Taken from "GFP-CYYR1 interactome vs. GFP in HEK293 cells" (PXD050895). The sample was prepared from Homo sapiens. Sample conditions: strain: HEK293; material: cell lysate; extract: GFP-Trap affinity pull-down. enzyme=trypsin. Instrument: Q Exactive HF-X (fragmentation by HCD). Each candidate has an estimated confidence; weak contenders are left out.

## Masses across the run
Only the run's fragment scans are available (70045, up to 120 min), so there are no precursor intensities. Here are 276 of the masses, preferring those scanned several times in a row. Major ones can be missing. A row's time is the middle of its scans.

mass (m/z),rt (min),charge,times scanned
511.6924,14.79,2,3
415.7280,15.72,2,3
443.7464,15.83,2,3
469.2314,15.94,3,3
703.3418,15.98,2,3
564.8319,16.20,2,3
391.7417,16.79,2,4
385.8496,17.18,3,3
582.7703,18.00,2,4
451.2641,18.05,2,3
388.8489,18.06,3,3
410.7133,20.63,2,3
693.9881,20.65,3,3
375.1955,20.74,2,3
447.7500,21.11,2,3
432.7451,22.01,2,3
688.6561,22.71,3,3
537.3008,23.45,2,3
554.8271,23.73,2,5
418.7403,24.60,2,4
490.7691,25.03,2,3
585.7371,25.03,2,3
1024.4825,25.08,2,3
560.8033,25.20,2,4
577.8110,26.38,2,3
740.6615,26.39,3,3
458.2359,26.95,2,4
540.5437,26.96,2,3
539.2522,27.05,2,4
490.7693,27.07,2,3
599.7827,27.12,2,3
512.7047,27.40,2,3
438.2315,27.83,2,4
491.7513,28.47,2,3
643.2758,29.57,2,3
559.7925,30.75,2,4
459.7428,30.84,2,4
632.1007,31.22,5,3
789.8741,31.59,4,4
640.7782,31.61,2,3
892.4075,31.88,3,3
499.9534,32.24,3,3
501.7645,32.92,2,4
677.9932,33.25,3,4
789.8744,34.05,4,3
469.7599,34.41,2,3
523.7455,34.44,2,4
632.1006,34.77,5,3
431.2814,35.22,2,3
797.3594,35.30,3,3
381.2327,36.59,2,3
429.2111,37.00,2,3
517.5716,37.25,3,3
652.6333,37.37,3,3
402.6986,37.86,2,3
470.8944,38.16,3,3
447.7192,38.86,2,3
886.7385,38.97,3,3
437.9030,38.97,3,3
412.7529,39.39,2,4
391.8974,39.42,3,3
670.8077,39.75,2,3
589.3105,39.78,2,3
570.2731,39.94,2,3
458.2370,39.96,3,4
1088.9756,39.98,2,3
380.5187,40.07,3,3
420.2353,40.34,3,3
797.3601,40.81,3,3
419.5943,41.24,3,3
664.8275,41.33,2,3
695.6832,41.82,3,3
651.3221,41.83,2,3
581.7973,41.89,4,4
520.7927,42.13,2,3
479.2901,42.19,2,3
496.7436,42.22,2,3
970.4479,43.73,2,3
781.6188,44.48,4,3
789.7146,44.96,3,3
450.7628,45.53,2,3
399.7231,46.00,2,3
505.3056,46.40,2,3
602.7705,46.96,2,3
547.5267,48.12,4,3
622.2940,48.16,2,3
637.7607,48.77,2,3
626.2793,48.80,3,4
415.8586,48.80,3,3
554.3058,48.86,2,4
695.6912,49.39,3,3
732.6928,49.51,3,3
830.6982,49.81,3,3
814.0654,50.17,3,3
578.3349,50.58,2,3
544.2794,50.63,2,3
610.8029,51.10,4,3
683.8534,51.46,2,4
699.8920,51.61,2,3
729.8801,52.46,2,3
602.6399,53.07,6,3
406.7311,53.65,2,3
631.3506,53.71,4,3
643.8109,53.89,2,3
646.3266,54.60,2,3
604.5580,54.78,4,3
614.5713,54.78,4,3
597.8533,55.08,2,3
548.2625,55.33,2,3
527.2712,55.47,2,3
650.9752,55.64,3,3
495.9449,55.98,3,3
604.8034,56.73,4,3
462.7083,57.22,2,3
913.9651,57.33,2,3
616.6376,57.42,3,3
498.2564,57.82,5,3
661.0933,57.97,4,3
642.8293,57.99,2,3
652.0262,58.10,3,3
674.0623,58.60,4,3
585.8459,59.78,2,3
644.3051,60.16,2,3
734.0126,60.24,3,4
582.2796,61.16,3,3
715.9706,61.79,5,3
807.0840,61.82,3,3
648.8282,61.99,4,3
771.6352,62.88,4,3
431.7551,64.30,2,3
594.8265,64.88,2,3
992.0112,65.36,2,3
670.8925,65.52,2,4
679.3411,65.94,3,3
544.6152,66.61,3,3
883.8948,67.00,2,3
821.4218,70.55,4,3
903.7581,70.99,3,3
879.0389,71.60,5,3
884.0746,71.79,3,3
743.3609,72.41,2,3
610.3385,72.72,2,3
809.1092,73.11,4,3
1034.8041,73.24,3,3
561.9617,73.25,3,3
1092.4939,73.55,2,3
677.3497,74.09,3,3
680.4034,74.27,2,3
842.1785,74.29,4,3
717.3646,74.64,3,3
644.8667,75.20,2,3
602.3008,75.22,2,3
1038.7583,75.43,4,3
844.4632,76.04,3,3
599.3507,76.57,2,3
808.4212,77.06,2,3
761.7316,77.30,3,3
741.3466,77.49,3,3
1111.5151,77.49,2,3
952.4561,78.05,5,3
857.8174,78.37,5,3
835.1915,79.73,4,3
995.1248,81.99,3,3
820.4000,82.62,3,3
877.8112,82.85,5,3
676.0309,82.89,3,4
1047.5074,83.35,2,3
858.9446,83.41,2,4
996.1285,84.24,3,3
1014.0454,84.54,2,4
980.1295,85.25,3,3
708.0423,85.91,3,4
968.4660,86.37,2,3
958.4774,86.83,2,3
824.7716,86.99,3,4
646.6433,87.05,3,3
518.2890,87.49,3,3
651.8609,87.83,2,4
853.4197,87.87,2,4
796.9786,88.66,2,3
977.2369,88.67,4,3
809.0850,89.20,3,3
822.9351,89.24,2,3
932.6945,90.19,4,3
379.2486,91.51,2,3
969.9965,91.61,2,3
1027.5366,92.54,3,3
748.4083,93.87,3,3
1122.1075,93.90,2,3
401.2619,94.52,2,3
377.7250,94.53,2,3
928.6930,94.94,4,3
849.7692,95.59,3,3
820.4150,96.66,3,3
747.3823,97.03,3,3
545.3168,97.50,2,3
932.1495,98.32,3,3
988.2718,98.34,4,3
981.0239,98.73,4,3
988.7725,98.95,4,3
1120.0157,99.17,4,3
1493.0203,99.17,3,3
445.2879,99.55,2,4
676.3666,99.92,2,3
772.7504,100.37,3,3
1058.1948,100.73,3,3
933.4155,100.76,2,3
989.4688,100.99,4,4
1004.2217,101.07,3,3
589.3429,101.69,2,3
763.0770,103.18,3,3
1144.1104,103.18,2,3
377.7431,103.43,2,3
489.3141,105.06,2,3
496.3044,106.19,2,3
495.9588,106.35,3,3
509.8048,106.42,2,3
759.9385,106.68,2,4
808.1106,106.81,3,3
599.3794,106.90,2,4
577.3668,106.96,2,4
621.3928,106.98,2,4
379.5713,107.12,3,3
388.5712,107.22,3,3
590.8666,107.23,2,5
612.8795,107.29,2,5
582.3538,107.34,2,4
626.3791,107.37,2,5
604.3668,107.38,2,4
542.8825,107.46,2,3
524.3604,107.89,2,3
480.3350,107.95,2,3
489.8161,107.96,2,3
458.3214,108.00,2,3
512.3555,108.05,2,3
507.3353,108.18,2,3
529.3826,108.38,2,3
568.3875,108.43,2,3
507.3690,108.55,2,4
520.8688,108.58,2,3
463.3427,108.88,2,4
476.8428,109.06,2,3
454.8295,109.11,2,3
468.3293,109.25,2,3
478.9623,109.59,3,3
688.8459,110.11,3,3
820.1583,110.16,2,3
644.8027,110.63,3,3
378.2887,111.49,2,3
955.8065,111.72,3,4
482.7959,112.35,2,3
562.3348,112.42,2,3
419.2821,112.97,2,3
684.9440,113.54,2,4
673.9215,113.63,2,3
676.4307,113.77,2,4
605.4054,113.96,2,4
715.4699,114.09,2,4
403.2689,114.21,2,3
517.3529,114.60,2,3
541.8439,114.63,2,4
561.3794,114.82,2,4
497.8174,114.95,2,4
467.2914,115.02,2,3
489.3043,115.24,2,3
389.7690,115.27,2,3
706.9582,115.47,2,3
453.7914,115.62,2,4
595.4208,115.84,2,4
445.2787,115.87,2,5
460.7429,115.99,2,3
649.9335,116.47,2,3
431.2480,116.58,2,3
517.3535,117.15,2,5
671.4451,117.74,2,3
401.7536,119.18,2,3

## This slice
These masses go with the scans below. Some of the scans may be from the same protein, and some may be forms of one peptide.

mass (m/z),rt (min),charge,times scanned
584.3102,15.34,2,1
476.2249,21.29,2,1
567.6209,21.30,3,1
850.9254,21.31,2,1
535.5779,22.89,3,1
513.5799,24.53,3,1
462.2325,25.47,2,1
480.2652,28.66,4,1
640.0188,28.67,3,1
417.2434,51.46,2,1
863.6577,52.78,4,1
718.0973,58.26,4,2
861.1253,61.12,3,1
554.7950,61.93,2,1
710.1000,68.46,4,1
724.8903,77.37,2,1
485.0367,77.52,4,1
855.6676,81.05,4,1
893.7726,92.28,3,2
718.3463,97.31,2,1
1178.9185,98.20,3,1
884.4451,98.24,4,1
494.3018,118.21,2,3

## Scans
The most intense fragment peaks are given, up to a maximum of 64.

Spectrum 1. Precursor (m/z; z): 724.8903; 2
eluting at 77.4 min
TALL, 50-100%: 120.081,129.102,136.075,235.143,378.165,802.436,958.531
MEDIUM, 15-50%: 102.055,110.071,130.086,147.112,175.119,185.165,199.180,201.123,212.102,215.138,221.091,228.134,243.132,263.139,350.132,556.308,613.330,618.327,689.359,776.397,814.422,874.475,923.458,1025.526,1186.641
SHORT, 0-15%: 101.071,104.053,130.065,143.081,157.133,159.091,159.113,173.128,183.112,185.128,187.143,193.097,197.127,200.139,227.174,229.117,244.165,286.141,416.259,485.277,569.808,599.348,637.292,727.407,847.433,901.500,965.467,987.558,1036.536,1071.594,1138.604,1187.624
Assigned peaks: [(175.119, "y1 +R"), (416.259, "y3 +LQ"), (618.327, "y5 +SD"), (689.359, "y6 +A"), (802.436, "y7 +L"), (901.500, "y8 +V"), (958.531, "y9 +G"), (1186.641, "y11 +DI"), (263.139, "b2 +YV"), (378.165, "b3 +D"), (235.143, "a2"), (286.141, "int DIG"), (101.071, "imm. Q"), (136.075, "imm. Y")]
Call: YVDIGVLASDLQR [confident]
Looks chimeric with: GYELLFQPEVVR [z=2] - b2 221.091, b3 350.132, y5 599.348, y6 727.407, y7 874.475, y8 987.558

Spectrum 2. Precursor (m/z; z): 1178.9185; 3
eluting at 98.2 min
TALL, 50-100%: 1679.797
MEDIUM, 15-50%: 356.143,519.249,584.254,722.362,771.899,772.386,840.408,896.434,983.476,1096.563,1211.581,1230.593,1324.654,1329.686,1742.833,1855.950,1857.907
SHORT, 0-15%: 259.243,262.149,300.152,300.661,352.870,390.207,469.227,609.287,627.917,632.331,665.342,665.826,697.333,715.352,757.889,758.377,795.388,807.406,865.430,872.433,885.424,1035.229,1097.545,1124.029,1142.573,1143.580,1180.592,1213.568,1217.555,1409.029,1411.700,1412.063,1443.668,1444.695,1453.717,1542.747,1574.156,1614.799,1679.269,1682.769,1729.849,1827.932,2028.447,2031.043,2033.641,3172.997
Assigned peaks: [(262.149, "y2 +SR"), (390.207, "y3 +Q"), (519.249, "y4 +E"), (632.331, "y5 +I"), (795.388, "y6 +Y"), (896.434, "y7 +T"), (983.476, "y8 +S"), (1096.563, "y9 +I"), (1211.581, "y10 +D"), (1324.654, "y11 +I"), (1453.717, "y12 +E"), (1679.797, "y14 +PE"), (840.408, "y14²⁺"), (1230.593, "b10"), (1329.686, "b11 +V"), (665.342, "b11²⁺"), (722.362, "b12²⁺ +N"), (771.899, "b13²⁺ +V"), (807.406, "b14²⁺ +A"), (1742.833, "b15 +E"), (1855.950, "b16 +L"), (1213.568, "b10-NH3"), (1097.545, "b19-NH3²⁺"), (300.152, "int VAE"), (356.143, "int PEE"), (469.227, "int ELPE"), (584.254, "int PEEID"), (697.333, "int PEEIDI")]
Call: ILNDVQDRFEVNVAELPEEIDISTYIEQSR [confident]

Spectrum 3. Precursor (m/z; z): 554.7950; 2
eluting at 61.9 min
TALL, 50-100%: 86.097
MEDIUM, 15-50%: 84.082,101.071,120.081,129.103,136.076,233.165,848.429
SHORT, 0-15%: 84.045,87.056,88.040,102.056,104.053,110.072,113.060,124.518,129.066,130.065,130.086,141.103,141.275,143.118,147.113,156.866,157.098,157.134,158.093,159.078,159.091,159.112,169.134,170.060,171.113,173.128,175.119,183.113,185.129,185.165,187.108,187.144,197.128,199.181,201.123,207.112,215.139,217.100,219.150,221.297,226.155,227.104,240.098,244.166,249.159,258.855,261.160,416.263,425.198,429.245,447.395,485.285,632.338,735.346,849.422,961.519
Assigned peaks: [(175.119, "y1 +R"), (416.263, "y4 +VAA"), (632.338, "y6 +TD"), (735.346, "y7 +C"), (848.429, "y8 +I"), (961.519, "y9 +L"), (261.160, "b2 +FL"), (158.093, "y1-NH3"), (233.165, "a2"), (143.118, "int VA-CO"), (171.113, "int VA"), (217.100, "int IC"), (86.097, "imm. L/I"), (88.040, "imm. D"), (120.081, "imm. F")]
Call: FLICTDVAAR [confident]

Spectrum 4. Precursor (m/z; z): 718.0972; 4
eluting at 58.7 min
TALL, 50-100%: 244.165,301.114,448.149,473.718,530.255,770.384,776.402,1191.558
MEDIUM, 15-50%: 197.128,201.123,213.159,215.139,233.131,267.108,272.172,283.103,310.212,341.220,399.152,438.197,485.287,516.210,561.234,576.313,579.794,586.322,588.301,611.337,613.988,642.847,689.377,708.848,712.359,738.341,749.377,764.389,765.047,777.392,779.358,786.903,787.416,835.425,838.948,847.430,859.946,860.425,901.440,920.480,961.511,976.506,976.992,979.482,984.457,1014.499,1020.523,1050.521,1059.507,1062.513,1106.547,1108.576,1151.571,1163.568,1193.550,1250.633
Assigned peaks: [(764.389, "y6"), (979.482, "y8 +NT"), (1050.521, "y9 +A"), (1151.571, "y10 +T"), (1250.633, "y11 +V"), (1106.547, "y20²⁺"), (770.384, "y21³⁺ +P"), (301.114, "b3 +DGQ"), (448.149, "b4 +M(+15.99)"), (561.234, "b5 +L"), (847.430, "y7-H2O"), (283.103, "b3-H2O"), (399.152, "int PGED")]
Call: DGQM(+15.99)LPGEDEPLHALVTANTM(+15.99)ENVKK [fairly confident]

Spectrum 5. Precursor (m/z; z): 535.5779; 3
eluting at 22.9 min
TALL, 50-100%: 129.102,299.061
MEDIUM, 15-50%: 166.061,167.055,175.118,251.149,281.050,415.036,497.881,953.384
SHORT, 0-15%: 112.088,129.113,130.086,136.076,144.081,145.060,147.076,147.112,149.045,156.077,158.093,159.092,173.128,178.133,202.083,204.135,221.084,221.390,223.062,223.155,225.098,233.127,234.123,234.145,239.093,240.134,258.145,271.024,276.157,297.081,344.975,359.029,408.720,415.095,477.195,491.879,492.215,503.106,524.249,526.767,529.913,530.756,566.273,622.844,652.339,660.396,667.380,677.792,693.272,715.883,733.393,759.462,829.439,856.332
Assigned peaks: [(147.112, "y1 +K"), (693.272, "y6"), (856.332, "y7 +Y"), (953.384, "y8 +P"), (477.195, "y8²⁺"), (677.792, "y12²⁺"), (497.881, "y13³⁺ +H"), (251.149, "b2 +IH"), (524.249, "b5 +SGE"), (652.339, "b6 +K"), (129.102, "y1-H2O"), (130.086, "y1-NH3"), (223.155, "a2"), (136.076, "imm. Y")]
Call: IHSGEKPYECPNCK [fairly confident]

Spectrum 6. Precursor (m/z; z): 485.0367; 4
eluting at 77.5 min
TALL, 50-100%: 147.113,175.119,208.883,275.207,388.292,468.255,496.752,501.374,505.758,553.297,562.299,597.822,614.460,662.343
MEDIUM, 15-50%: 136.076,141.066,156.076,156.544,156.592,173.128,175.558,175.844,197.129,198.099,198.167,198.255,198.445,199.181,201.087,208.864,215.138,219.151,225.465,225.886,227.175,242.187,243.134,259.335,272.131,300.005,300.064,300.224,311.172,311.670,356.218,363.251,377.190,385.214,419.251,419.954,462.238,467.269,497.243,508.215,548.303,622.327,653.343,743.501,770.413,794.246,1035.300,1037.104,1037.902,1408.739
Assigned peaks: [(147.113, "y1 +K"), (275.207, "y2 +K"), (388.292, "y3 +L"), (501.374, "y4 +L"), (614.460, "y5 +I"), (743.501, "y6 +E"), (622.327, "b6"), (311.670, "b6²⁺"), (377.190, "b7²⁺ +M"), (462.238, "b9²⁺ +IG"), (505.758, "b10²⁺ +S"), (562.299, "b11²⁺ +L"), (597.822, "b12²⁺ +A"), (662.343, "b13²⁺ +E"), (363.251, "y6-H2O²⁺"), (496.752, "b10-H2O²⁺"), (497.243, "b10-NH3²⁺"), (553.297, "b11-H2O²⁺"), (653.343, "b13-H2O²⁺"), (199.181, "int IL-CO"), (201.087, "int AE"), (215.138, "int EI-CO"), (227.175, "int IL"), (242.187, "int LK"), (243.134, "int EI"), (356.218, "int EIL")]
Call: KDGALHMIGSLAEILLKK [confident]

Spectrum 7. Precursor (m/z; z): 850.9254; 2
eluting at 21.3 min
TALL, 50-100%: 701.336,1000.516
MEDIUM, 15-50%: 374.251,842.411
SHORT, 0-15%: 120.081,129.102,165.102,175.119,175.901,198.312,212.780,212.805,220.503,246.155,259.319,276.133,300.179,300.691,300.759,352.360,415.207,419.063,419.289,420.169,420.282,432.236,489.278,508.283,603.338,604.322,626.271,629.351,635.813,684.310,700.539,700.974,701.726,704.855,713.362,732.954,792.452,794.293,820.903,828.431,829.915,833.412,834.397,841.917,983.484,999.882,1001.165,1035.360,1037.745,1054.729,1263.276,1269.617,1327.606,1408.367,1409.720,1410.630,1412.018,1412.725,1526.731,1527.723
Assigned peaks: [(175.119, "y1 +R"), (246.155, "y2 +A"), (374.251, "y3 +K"), (489.278, "y4 +D"), (1000.516, "y9"), (1269.617, "y12 +PGD"), (713.362, "y13²⁺ +R"), (276.133, "b2 +FQ"), (432.236, "b3 +R"), (701.336, "b6 +PGD"), (1327.606, "b12"), (1526.731, "b14 +KA"), (983.484, "y9-NH3"), (704.855, "y13-NH3²⁺"), (415.207, "b3-NH3"), (684.310, "b6-NH3"), (841.917, "precursor-H2O²⁺"), (842.411, "precursor-NH3²⁺"), (120.081, "imm. F"), (1527.723, "b14+i")]
Call: FQRPGDPQSAQDKAR [confident]

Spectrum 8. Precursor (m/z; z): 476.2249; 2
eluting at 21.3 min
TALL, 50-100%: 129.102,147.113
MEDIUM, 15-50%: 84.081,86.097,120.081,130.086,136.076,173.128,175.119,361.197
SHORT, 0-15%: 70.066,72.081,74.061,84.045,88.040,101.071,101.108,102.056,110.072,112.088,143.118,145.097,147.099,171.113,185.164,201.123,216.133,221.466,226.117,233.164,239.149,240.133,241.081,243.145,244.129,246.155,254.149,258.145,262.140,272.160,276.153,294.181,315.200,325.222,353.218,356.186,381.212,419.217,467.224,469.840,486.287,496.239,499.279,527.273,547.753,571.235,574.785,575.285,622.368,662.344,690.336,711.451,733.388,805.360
Assigned peaks: [(147.113, "y1 +K"), (294.181, "y2 +F"), (381.212, "y3 +S"), (496.239, "y4 +D"), (356.186, "y6²⁺ +SK"), (241.081, "b2 +(-17.03)-QE"), (571.235, "b5 +SKD"), (129.102, "y1-H2O"), (130.086, "y1-NH3"), (84.045, "a1"), (84.081, "imm. K-NH3"), (88.040, "imm. D"), (101.071, "imm. Q"), (101.108, "imm. K"), (102.056, "imm. E"), (120.081, "imm. F")]
Call: (-17.03)-QESKDSFK [confident]

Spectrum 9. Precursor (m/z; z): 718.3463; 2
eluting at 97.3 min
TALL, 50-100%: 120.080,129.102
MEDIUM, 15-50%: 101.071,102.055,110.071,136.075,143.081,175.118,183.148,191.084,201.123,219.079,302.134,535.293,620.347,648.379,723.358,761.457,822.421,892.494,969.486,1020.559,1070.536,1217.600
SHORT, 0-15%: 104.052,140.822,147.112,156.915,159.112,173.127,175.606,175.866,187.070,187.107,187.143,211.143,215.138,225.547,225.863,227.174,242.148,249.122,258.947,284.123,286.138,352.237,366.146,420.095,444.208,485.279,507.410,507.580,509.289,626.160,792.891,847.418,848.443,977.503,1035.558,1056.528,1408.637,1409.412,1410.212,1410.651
Assigned peaks: [(175.118, "y1 +R"), (620.347, "y5"), (723.358, "y6 +C"), (822.421, "y7 +V"), (969.486, "y8 +F"), (1070.536, "y9 +T"), (1217.600, "y10 +F"), (219.079, "b2 +SM"), (366.146, "b3 +F"), (191.084, "a2"), (101.071, "imm. Q"), (104.052, "imm. M"), (120.080, "imm. F")]
Call: SMFTFVCGQLFR [confident]
Looks chimeric with: VSDLQMLLGFVGR [z=2] - b2 187.107, b3 302.134, y5 535.293, y6 648.379, y7 761.457, y9 1020.559

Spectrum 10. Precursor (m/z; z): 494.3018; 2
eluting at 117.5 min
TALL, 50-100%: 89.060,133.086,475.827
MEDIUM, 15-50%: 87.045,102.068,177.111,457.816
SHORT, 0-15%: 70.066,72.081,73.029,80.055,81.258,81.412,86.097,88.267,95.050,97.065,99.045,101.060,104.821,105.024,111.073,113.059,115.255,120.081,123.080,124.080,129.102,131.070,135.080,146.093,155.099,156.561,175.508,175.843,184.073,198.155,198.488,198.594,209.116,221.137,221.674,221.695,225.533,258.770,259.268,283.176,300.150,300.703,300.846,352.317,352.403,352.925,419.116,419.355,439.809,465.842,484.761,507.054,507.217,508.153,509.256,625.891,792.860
Assigned peaks: nothing assigned
Call: unidentified

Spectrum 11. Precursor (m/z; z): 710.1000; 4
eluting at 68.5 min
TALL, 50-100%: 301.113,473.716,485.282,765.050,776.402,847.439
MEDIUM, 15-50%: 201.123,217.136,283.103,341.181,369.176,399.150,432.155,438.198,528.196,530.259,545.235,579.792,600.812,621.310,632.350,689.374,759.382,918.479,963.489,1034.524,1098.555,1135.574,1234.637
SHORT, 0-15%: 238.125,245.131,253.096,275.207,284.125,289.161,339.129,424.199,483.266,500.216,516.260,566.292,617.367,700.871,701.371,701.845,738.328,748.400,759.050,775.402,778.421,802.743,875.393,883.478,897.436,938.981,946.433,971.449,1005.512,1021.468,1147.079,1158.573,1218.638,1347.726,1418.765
Assigned peaks: [(275.207, "y2 +KK"), (617.367, "y5 +ENV"), (748.400, "y6 +M"), (963.489, "y8 +NT"), (1034.524, "y9 +A"), (1135.574, "y10 +T"), (1234.637, "y11 +V"), (1347.726, "y12 +L"), (1418.765, "y13 +A"), (778.421, "y14²⁺ +H"), (883.478, "y16²⁺ +PL"), (632.350, "y17³⁺ +E"), (1005.512, "y18²⁺ +D"), (1098.555, "y20²⁺ +GE"), (1147.079, "y21²⁺ +P"), (765.050, "y21³⁺"), (802.743, "y22³⁺ +L"), (301.113, "b3 +DGQ"), (432.155, "b4 +M"), (545.235, "b5 +L"), (700.871, "y13-H2O²⁺"), (701.371, "y13-NH3²⁺"), (283.103, "b3-H2O"), (284.125, "int PGE"), (399.150, "int PGED"), (528.196, "int PGEDE")]
Call: DGQMLPGEDEPLHALVTANTMENVKK [confident]

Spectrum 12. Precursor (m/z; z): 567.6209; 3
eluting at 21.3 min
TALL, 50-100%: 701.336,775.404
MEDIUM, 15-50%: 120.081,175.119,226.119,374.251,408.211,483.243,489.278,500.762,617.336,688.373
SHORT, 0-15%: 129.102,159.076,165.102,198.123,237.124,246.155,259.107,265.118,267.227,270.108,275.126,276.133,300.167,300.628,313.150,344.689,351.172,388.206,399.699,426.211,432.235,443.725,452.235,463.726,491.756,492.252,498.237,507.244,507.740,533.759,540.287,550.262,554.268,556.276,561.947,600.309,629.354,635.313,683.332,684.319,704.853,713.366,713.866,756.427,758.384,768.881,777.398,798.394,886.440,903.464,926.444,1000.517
The same neutral mass as scan 7, in a different charge state and at about the same time. Shared peaks include that scan's b3, b6, y1, y2, y3, y4, y9 and y13²⁺.
Assigned peaks: [(175.119, "y1 +R"), (246.155, "y2 +A"), (374.251, "y3 +K"), (489.278, "y4 +D"), (617.336, "y5 +Q"), (688.373, "y6 +A"), (344.689, "y6²⁺"), (775.404, "y7 +S"), (388.206, "y7²⁺"), (903.464, "y8 +Q"), (452.235, "y8²⁺"), (1000.517, "y9 +P"), (500.762, "y9²⁺"), (635.313, "y12²⁺ +PGD"), (713.366, "y13²⁺ +R"), (777.398, "y14²⁺ +Q"), (276.133, "b2 +FQ"), (432.235, "b3 +R"), (701.336, "b6 +PGD"), (351.172, "b6²⁺"), (798.394, "b7 +P"), (399.699, "b7²⁺"), (926.444, "b8 +Q"), (463.726, "b8²⁺"), (507.244, "b9²⁺ +S"), (600.309, "y5-NH3"), (300.167, "y5-H2O²⁺"), (758.384, "y7-NH3"), (886.440, "y8-NH3"), (443.725, "y8-NH3²⁺"), (491.756, "y9-H2O²⁺"), (492.252, "y9-NH3²⁺"), (704.853, "y13-NH3²⁺"), (768.881, "y14-NH3²⁺"), (259.107, "b2-NH3"), (683.332, "b6-H2O"), (498.237, "b9-H2O²⁺"), (533.759, "b10-H2O²⁺"), (561.947, "precursor-NH3³⁺"), (159.076, "int SA"), (198.123, "int PQ-CO"), (226.119, "int PQ"), (270.108, "int PGD"), (313.150, "int PQS"), (426.211, "int RPGD"), (120.081, "imm. F"), (713.866, "y13²⁺+i")]
Call: FQRPGDPQSAQDKAR [confident]

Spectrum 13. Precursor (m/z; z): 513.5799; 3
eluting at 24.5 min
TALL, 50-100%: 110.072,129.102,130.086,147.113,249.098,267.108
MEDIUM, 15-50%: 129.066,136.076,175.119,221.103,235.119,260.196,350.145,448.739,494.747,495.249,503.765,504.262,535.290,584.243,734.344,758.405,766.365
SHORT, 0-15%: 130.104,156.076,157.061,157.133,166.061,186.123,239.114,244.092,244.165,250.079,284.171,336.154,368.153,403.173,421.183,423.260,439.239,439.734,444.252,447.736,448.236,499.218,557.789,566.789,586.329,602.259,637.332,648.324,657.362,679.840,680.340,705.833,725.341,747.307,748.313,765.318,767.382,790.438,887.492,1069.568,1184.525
Assigned peaks: [(147.113, "y1 +K"), (284.171, "y2 +H"), (566.789, "y9²⁺"), (648.324, "y10²⁺ +Y"), (705.833, "y11²⁺ +D"), (734.344, "y12²⁺ +G"), (129.066, "b2 +AG"), (244.092, "b3 +D"), (129.102, "y1-H2O"), (130.086, "y1-NH3"), (557.789, "y9-H2O²⁺"), (725.341, "y12-H2O²⁺"), (110.072, "imm. H"), (136.076, "imm. Y"), (130.104, "y1-H2O+i")]
Call: AGDYTYREGLEHK [confident]
Looks chimeric with: EHTAYYIK [z=2] - y2 260.196, b2 267.108, b3 368.153, y3 423.260, b5 602.259, y5 657.362, y6 758.405, b6 765.318

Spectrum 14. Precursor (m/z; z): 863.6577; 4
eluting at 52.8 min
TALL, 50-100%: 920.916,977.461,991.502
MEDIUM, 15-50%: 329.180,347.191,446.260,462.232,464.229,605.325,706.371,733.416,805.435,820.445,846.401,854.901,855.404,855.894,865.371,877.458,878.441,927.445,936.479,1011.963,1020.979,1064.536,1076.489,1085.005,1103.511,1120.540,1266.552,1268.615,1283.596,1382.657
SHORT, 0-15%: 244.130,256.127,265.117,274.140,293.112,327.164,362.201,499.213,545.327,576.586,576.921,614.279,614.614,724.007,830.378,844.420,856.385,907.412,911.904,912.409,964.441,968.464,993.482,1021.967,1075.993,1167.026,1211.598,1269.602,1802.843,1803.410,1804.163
Assigned peaks: [(347.191, "y3 +EAK"), (446.260, "y4 +V"), (545.327, "y5 +V"), (733.416, "y7 +ST"), (820.445, "y8 +S"), (877.458, "y9 +G"), (991.502, "y10 +N"), (1120.540, "y11 +E"), (1283.596, "y12 +Y"), (244.130, "b2 +KD"), (462.232, "b4 +FA"), (576.586, "b15³⁺"), (920.916, "b16²⁺ +L"), (614.279, "b16³⁺"), (977.461, "b17²⁺ +L"), (1020.979, "b18²⁺ +S"), (1085.005, "b19²⁺ +Q"), (329.180, "y3-H2O"), (1103.511, "y11-NH3"), (1266.552, "y23-NH3²⁺"), (911.904, "b16-H2O²⁺"), (912.409, "b16-NH3²⁺"), (968.464, "b17-H2O²⁺"), (1011.963, "b18-H2O²⁺"), (1075.993, "b19-H2O²⁺"), (1076.489, "b19-NH3²⁺"), (256.127, "int APS"), (265.117, "int YE-CO"), (293.112, "int YE"), (576.921, "b15³⁺+i"), (614.614, "b16³⁺+i")]
Call: KDFAPSEKHEQADEDLLSQYENGSSTVVEAK [confident]

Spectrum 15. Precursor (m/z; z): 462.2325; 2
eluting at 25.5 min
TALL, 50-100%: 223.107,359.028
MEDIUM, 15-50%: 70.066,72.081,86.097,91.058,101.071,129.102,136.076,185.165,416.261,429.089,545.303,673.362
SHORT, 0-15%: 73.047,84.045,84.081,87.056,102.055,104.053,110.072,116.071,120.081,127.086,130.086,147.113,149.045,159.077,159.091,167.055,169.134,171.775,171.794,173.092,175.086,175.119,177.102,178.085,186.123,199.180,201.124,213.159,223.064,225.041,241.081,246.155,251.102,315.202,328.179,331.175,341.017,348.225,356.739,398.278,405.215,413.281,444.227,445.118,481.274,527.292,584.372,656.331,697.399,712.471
Assigned peaks: [(175.119, "y1 +R"), (246.155, "y2 +A"), (416.261, "y4 +GL"), (545.303, "y5 +E"), (673.362, "y6 +Q"), (251.102, "b2 +SY"), (527.292, "y5-H2O"), (656.331, "y6-NH3"), (328.179, "y6-H2O²⁺"), (223.107, "a2"), (84.045, "imm. E-H2O"), (86.097, "imm. L/I"), (101.071, "imm. Q"), (102.055, "imm. E"), (136.076, "imm. Y")]
Call: SYQEGLAR [confident]

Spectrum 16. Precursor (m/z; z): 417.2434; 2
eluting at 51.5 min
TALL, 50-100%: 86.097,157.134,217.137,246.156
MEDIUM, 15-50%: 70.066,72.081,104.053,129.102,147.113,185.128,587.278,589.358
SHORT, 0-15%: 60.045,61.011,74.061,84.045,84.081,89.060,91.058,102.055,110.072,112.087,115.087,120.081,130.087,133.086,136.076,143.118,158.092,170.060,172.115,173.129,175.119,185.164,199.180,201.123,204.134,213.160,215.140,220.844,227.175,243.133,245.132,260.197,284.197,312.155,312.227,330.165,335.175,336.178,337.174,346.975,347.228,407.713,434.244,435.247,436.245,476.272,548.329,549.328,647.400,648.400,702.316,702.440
Assigned peaks: [(147.113, "y1 +K"), (260.197, "y2 +L"), (347.228, "y3 +S"), (476.272, "y4 +E"), (589.358, "y5 +L"), (702.440, "y6 +L"), (245.132, "b2 +ML"), (129.102, "y1-H2O"), (130.087, "y1-NH3"), (217.137, "a2"), (312.155, "int LES-H2O"), (330.165, "int LES"), (60.045, "imm. S"), (84.045, "imm. E-H2O"), (84.081, "imm. K-NH3"), (86.097, "imm. L/I"), (102.055, "imm. E"), (104.053, "imm. M")]
Call: MLLESLK [confident]

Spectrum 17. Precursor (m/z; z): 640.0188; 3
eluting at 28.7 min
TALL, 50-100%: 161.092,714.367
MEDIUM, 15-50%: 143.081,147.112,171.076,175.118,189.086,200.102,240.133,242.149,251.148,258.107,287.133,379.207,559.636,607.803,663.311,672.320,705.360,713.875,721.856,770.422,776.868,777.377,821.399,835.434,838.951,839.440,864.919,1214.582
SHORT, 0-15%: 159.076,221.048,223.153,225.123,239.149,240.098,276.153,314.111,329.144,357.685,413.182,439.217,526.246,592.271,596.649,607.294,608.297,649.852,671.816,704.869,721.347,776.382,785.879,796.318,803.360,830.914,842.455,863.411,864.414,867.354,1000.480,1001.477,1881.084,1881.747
Assigned peaks: [(175.118, "y1 +R"), (714.367, "y6"), (357.685, "y6²⁺"), (842.455, "y7 +K"), (649.852, "y12²⁺"), (713.875, "y13²⁺ +Q"), (770.422, "y14²⁺ +L"), (838.951, "y15²⁺ +H"), (559.636, "y15³⁺"), (242.149, "b2 +LQ"), (379.207, "b3 +H"), (835.434, "b8"), (704.869, "y13-H2O²⁺"), (705.360, "y13-NH3²⁺"), (225.123, "b2-NH3")]
Call: LQHLQGSALQKPFHASR [confident]

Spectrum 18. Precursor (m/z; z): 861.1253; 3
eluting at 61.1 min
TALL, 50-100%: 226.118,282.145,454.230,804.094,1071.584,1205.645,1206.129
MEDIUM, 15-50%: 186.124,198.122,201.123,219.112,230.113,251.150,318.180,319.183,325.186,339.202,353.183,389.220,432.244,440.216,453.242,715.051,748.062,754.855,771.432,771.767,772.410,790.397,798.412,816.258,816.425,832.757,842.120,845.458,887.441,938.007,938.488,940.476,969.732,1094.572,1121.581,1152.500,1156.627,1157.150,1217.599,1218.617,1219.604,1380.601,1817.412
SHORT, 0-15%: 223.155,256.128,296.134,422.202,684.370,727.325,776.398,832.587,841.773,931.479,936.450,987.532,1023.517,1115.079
Assigned peaks: [(432.244, "y4"), (1094.572, "y10"), (845.458, "y15²⁺"), (938.007, "y17²⁺ +GQ"), (987.532, "y18²⁺ +V"), (1071.584, "y20²⁺ +PA"), (1115.079, "y21²⁺ +S"), (282.145, "b3 +(-17.03)-QVA"), (353.183, "b4 +A"), (440.216, "b5 +S"), (422.202, "b5-H2O"), (325.186, "a4")]
Call: (-17.03)-QVAASPAVGQPLQKEPSLHLDTPSK [fairly confident]

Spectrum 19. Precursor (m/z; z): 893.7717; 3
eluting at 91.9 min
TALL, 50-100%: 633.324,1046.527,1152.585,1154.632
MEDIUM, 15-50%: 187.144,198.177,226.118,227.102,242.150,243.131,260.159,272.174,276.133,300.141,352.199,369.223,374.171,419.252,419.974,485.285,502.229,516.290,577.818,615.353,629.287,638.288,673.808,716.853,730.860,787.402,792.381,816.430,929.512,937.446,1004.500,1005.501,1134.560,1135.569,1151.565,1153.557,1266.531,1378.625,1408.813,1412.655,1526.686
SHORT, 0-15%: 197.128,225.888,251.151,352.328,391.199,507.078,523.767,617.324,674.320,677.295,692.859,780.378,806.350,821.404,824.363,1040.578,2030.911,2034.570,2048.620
Assigned peaks: [(272.174, "y2 +PR"), (369.223, "y3 +P"), (516.290, "y4 +F"), (615.353, "y5 +V"), (816.430, "y7 +NS"), (929.512, "y8 +L"), (1154.632, "y10 +PQ"), (577.818, "y10²⁺"), (502.229, "b11²⁺"), (352.199, "y3-NH3")]
Call: GSDESIGKGDGFDFLPQLNSVFPPR [fairly confident]

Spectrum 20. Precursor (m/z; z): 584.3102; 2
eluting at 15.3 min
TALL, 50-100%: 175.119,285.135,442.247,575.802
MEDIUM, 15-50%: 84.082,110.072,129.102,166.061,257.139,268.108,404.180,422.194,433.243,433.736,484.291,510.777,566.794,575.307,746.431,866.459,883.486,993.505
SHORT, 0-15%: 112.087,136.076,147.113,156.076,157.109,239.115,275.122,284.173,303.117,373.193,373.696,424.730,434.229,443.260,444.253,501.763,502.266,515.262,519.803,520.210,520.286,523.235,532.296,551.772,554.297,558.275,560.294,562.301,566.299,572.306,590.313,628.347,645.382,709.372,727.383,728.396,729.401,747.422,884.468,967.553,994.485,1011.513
Assigned peaks: [(175.119, "y1 +R"), (532.296, "y5"), (645.382, "y6 +I"), (746.431, "y7 +T"), (883.486, "y8 +H"), (442.247, "y8²⁺"), (510.777, "y9²⁺ +H"), (285.135, "b2 +FH"), (422.194, "b3 +H"), (993.505, "b9"), (157.109, "y1-H2O"), (628.347, "y6-NH3"), (729.401, "y7-NH3"), (866.459, "y8-NH3"), (433.243, "y8-H2O²⁺"), (433.736, "y8-NH3²⁺"), (502.266, "y9-NH3²⁺"), (404.180, "b3-H2O"), (257.139, "a2"), (575.307, "precursor-H2O²⁺"), (575.802, "precursor-NH3²⁺"), (239.115, "int HT"), (110.072, "imm. H"), (112.087, "imm. R-NH3")]
Call: FHHTIGGSRR [confident]

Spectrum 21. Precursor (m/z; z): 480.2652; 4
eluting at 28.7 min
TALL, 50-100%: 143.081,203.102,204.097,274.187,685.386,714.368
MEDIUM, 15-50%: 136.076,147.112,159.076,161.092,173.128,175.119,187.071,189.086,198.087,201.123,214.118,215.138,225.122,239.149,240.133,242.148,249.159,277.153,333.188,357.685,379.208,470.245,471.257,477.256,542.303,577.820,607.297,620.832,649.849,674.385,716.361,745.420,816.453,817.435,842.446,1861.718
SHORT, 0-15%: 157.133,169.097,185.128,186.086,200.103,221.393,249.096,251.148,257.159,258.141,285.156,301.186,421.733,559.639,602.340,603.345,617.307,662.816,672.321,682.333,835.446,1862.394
Same neutral mass as scan 17, in a different charge state and at about the same time. Recurring here: scan 17's b3, b8, y1, y6, y6²⁺, y7, y12²⁺ and y15³⁺.
Assigned peaks: [(175.119, "y1 +R"), (333.188, "y3 +AS"), (470.245, "y4 +H"), (617.307, "y5 +F"), (714.368, "y6 +P"), (357.685, "y6²⁺"), (842.446, "y7 +K"), (421.733, "y7²⁺"), (542.303, "y9²⁺ +LQ"), (577.820, "y10²⁺ +A"), (649.849, "y12²⁺ +GS"), (559.639, "y15³⁺ +HLQ"), (242.148, "b2 +LQ"), (379.208, "b3 +H"), (835.446, "b8"), (477.256, "y8-NH3²⁺"), (225.122, "b2-NH3"), (602.340, "b5-H2O"), (817.435, "b8-H2O")]
Call: LQHLQGSALQKPFHASR [confident]

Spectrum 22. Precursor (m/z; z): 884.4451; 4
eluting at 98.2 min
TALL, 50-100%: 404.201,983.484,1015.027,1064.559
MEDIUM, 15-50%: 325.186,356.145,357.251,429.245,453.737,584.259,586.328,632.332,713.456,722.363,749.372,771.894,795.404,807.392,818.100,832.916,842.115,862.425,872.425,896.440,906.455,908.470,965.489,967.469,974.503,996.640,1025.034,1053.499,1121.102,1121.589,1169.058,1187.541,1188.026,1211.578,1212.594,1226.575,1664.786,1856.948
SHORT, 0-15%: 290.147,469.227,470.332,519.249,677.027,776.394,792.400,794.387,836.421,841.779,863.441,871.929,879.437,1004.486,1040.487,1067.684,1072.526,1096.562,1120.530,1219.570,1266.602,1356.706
The same neutral mass as scan 2, in a different charge state and at about the same time. Recurring here: scan 2's b13²⁺, y4, y5, y6, y7, y8, y9 and y10.
Assigned peaks: [(519.249, "y4"), (632.332, "y5 +I"), (795.404, "y6 +Y"), (896.440, "y7 +T"), (983.484, "y8 +S"), (1096.562, "y9 +I"), (1211.578, "y10 +D"), (722.363, "b12²⁺"), (771.894, "b13²⁺ +V"), (871.929, "b15²⁺ +AE"), (1212.594, "b10-H2O"), (872.425, "b15²⁺+i")]
Call: ILNDVQDRFEVNVAELPEEIDISTYIEQSR [fairly confident]

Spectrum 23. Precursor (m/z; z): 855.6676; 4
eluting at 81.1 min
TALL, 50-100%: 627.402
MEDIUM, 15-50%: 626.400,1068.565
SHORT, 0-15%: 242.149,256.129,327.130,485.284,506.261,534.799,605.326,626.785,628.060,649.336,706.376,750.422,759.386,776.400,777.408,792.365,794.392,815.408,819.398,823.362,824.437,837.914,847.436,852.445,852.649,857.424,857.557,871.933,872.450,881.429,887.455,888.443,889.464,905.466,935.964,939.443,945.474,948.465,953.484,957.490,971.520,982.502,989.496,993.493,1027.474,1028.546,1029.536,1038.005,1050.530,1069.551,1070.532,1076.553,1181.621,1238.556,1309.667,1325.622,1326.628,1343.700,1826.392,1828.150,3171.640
Assigned peaks: [(506.261, "y4"), (605.326, "y5 +V"), (706.376, "y6 +T"), (777.408, "y7 +A"), (905.466, "y8 +Q"), (1181.621, "y10 +LY"), (1309.667, "y12 +GA"), (847.436, "b8"), (759.386, "y7-H2O"), (887.455, "y8-H2O"), (888.443, "y8-NH3"), (1050.530, "y9-H2O"), (256.129, "b3-H2O"), (857.424, "b17-H2O²⁺"), (242.149, "int GAL")]
Call: SSVPEIPHANGLVSVDEESYGALYQATVETTR [fairly confident]

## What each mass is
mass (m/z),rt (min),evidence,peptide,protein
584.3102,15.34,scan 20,FHHTIGGSRR,RPL15
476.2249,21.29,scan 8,(-17.03)-QESKDSFK,NEDD1
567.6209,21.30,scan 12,FQRPGDPQSAQDKAR,SF1
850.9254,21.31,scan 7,FQRPGDPQSAQDKAR,SF1
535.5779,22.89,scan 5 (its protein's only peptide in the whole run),IHSGEKPYECPNCK,ZEB1 (or a close relative) (rests on one peptide)
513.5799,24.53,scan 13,AGDYTYREGLEHK,ZC3H7B
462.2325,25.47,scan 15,SYQEGLAR,AAR2
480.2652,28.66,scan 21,LQHLQGSALQKPFHASR,CCDC22
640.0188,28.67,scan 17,LQHLQGSALQKPFHASR,CCDC22
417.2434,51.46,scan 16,MLLESLK,FBXO30
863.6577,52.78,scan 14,KDFAPSEKHEQADEDLLSQYENGSSTVVEAK,TOPBP1
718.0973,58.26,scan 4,DGQM(+15.99)LPGEDEPLHALVTANTM(+15.99)ENVKK,SF1
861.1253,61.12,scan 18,(-17.03)-QVAASPAVGQPLQKEPSLHLDTPSK,TOPBP1
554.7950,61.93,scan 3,FLICTDVAAR,DDX1
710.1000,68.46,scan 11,DGQMLPGEDEPLHALVTANTMENVKK,SF1
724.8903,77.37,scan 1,YVDIGVLASDLQR,NVL
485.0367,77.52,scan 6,KDGALHMIGSLAEILLKK,IPO7
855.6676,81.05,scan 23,SSVPEIPHANGLVSVDEESYGALYQATVETTR,FBXO30
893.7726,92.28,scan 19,GSDESIGKGDGFDFLPQLNSVFPPR,NEDD1
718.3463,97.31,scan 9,SMFTFVCGQLFR,FBXO30
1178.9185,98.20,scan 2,ILNDVQDRFEVNVAELPEEIDISTYIEQSR,DDX39A
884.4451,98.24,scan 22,ILNDVQDRFEVNVAELPEEIDISTYIEQSR,DDX39A
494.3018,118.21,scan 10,unlabelled,-

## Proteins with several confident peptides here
- Scans 4, 7, 11 and 12: 2 peptides of Splicing factor 1 (SF1, Q15637). These scans cover residues 192-217 and 294-308 of its 639 residues.
- Scans 8 and 19: 2 peptides of Protein NEDD1 (NEDD1, Q8NHV4). These scans cover residues 422-446 and 491-498 of its 660 residues.
- Scans 9, 16 and 23: 3 peptides of F-box only protein 30 (FBXO30, Q8TB52). These scans cover residues 131-137, 160-191 and 517-528 of its 745 residues.
- Scans 14 and 18: 2 peptides of DNA topoisomerase 2-binding protein 1 (TOPBP1, Q92547). These scans cover residues 475-505 and 801-825 of its 1522 residues.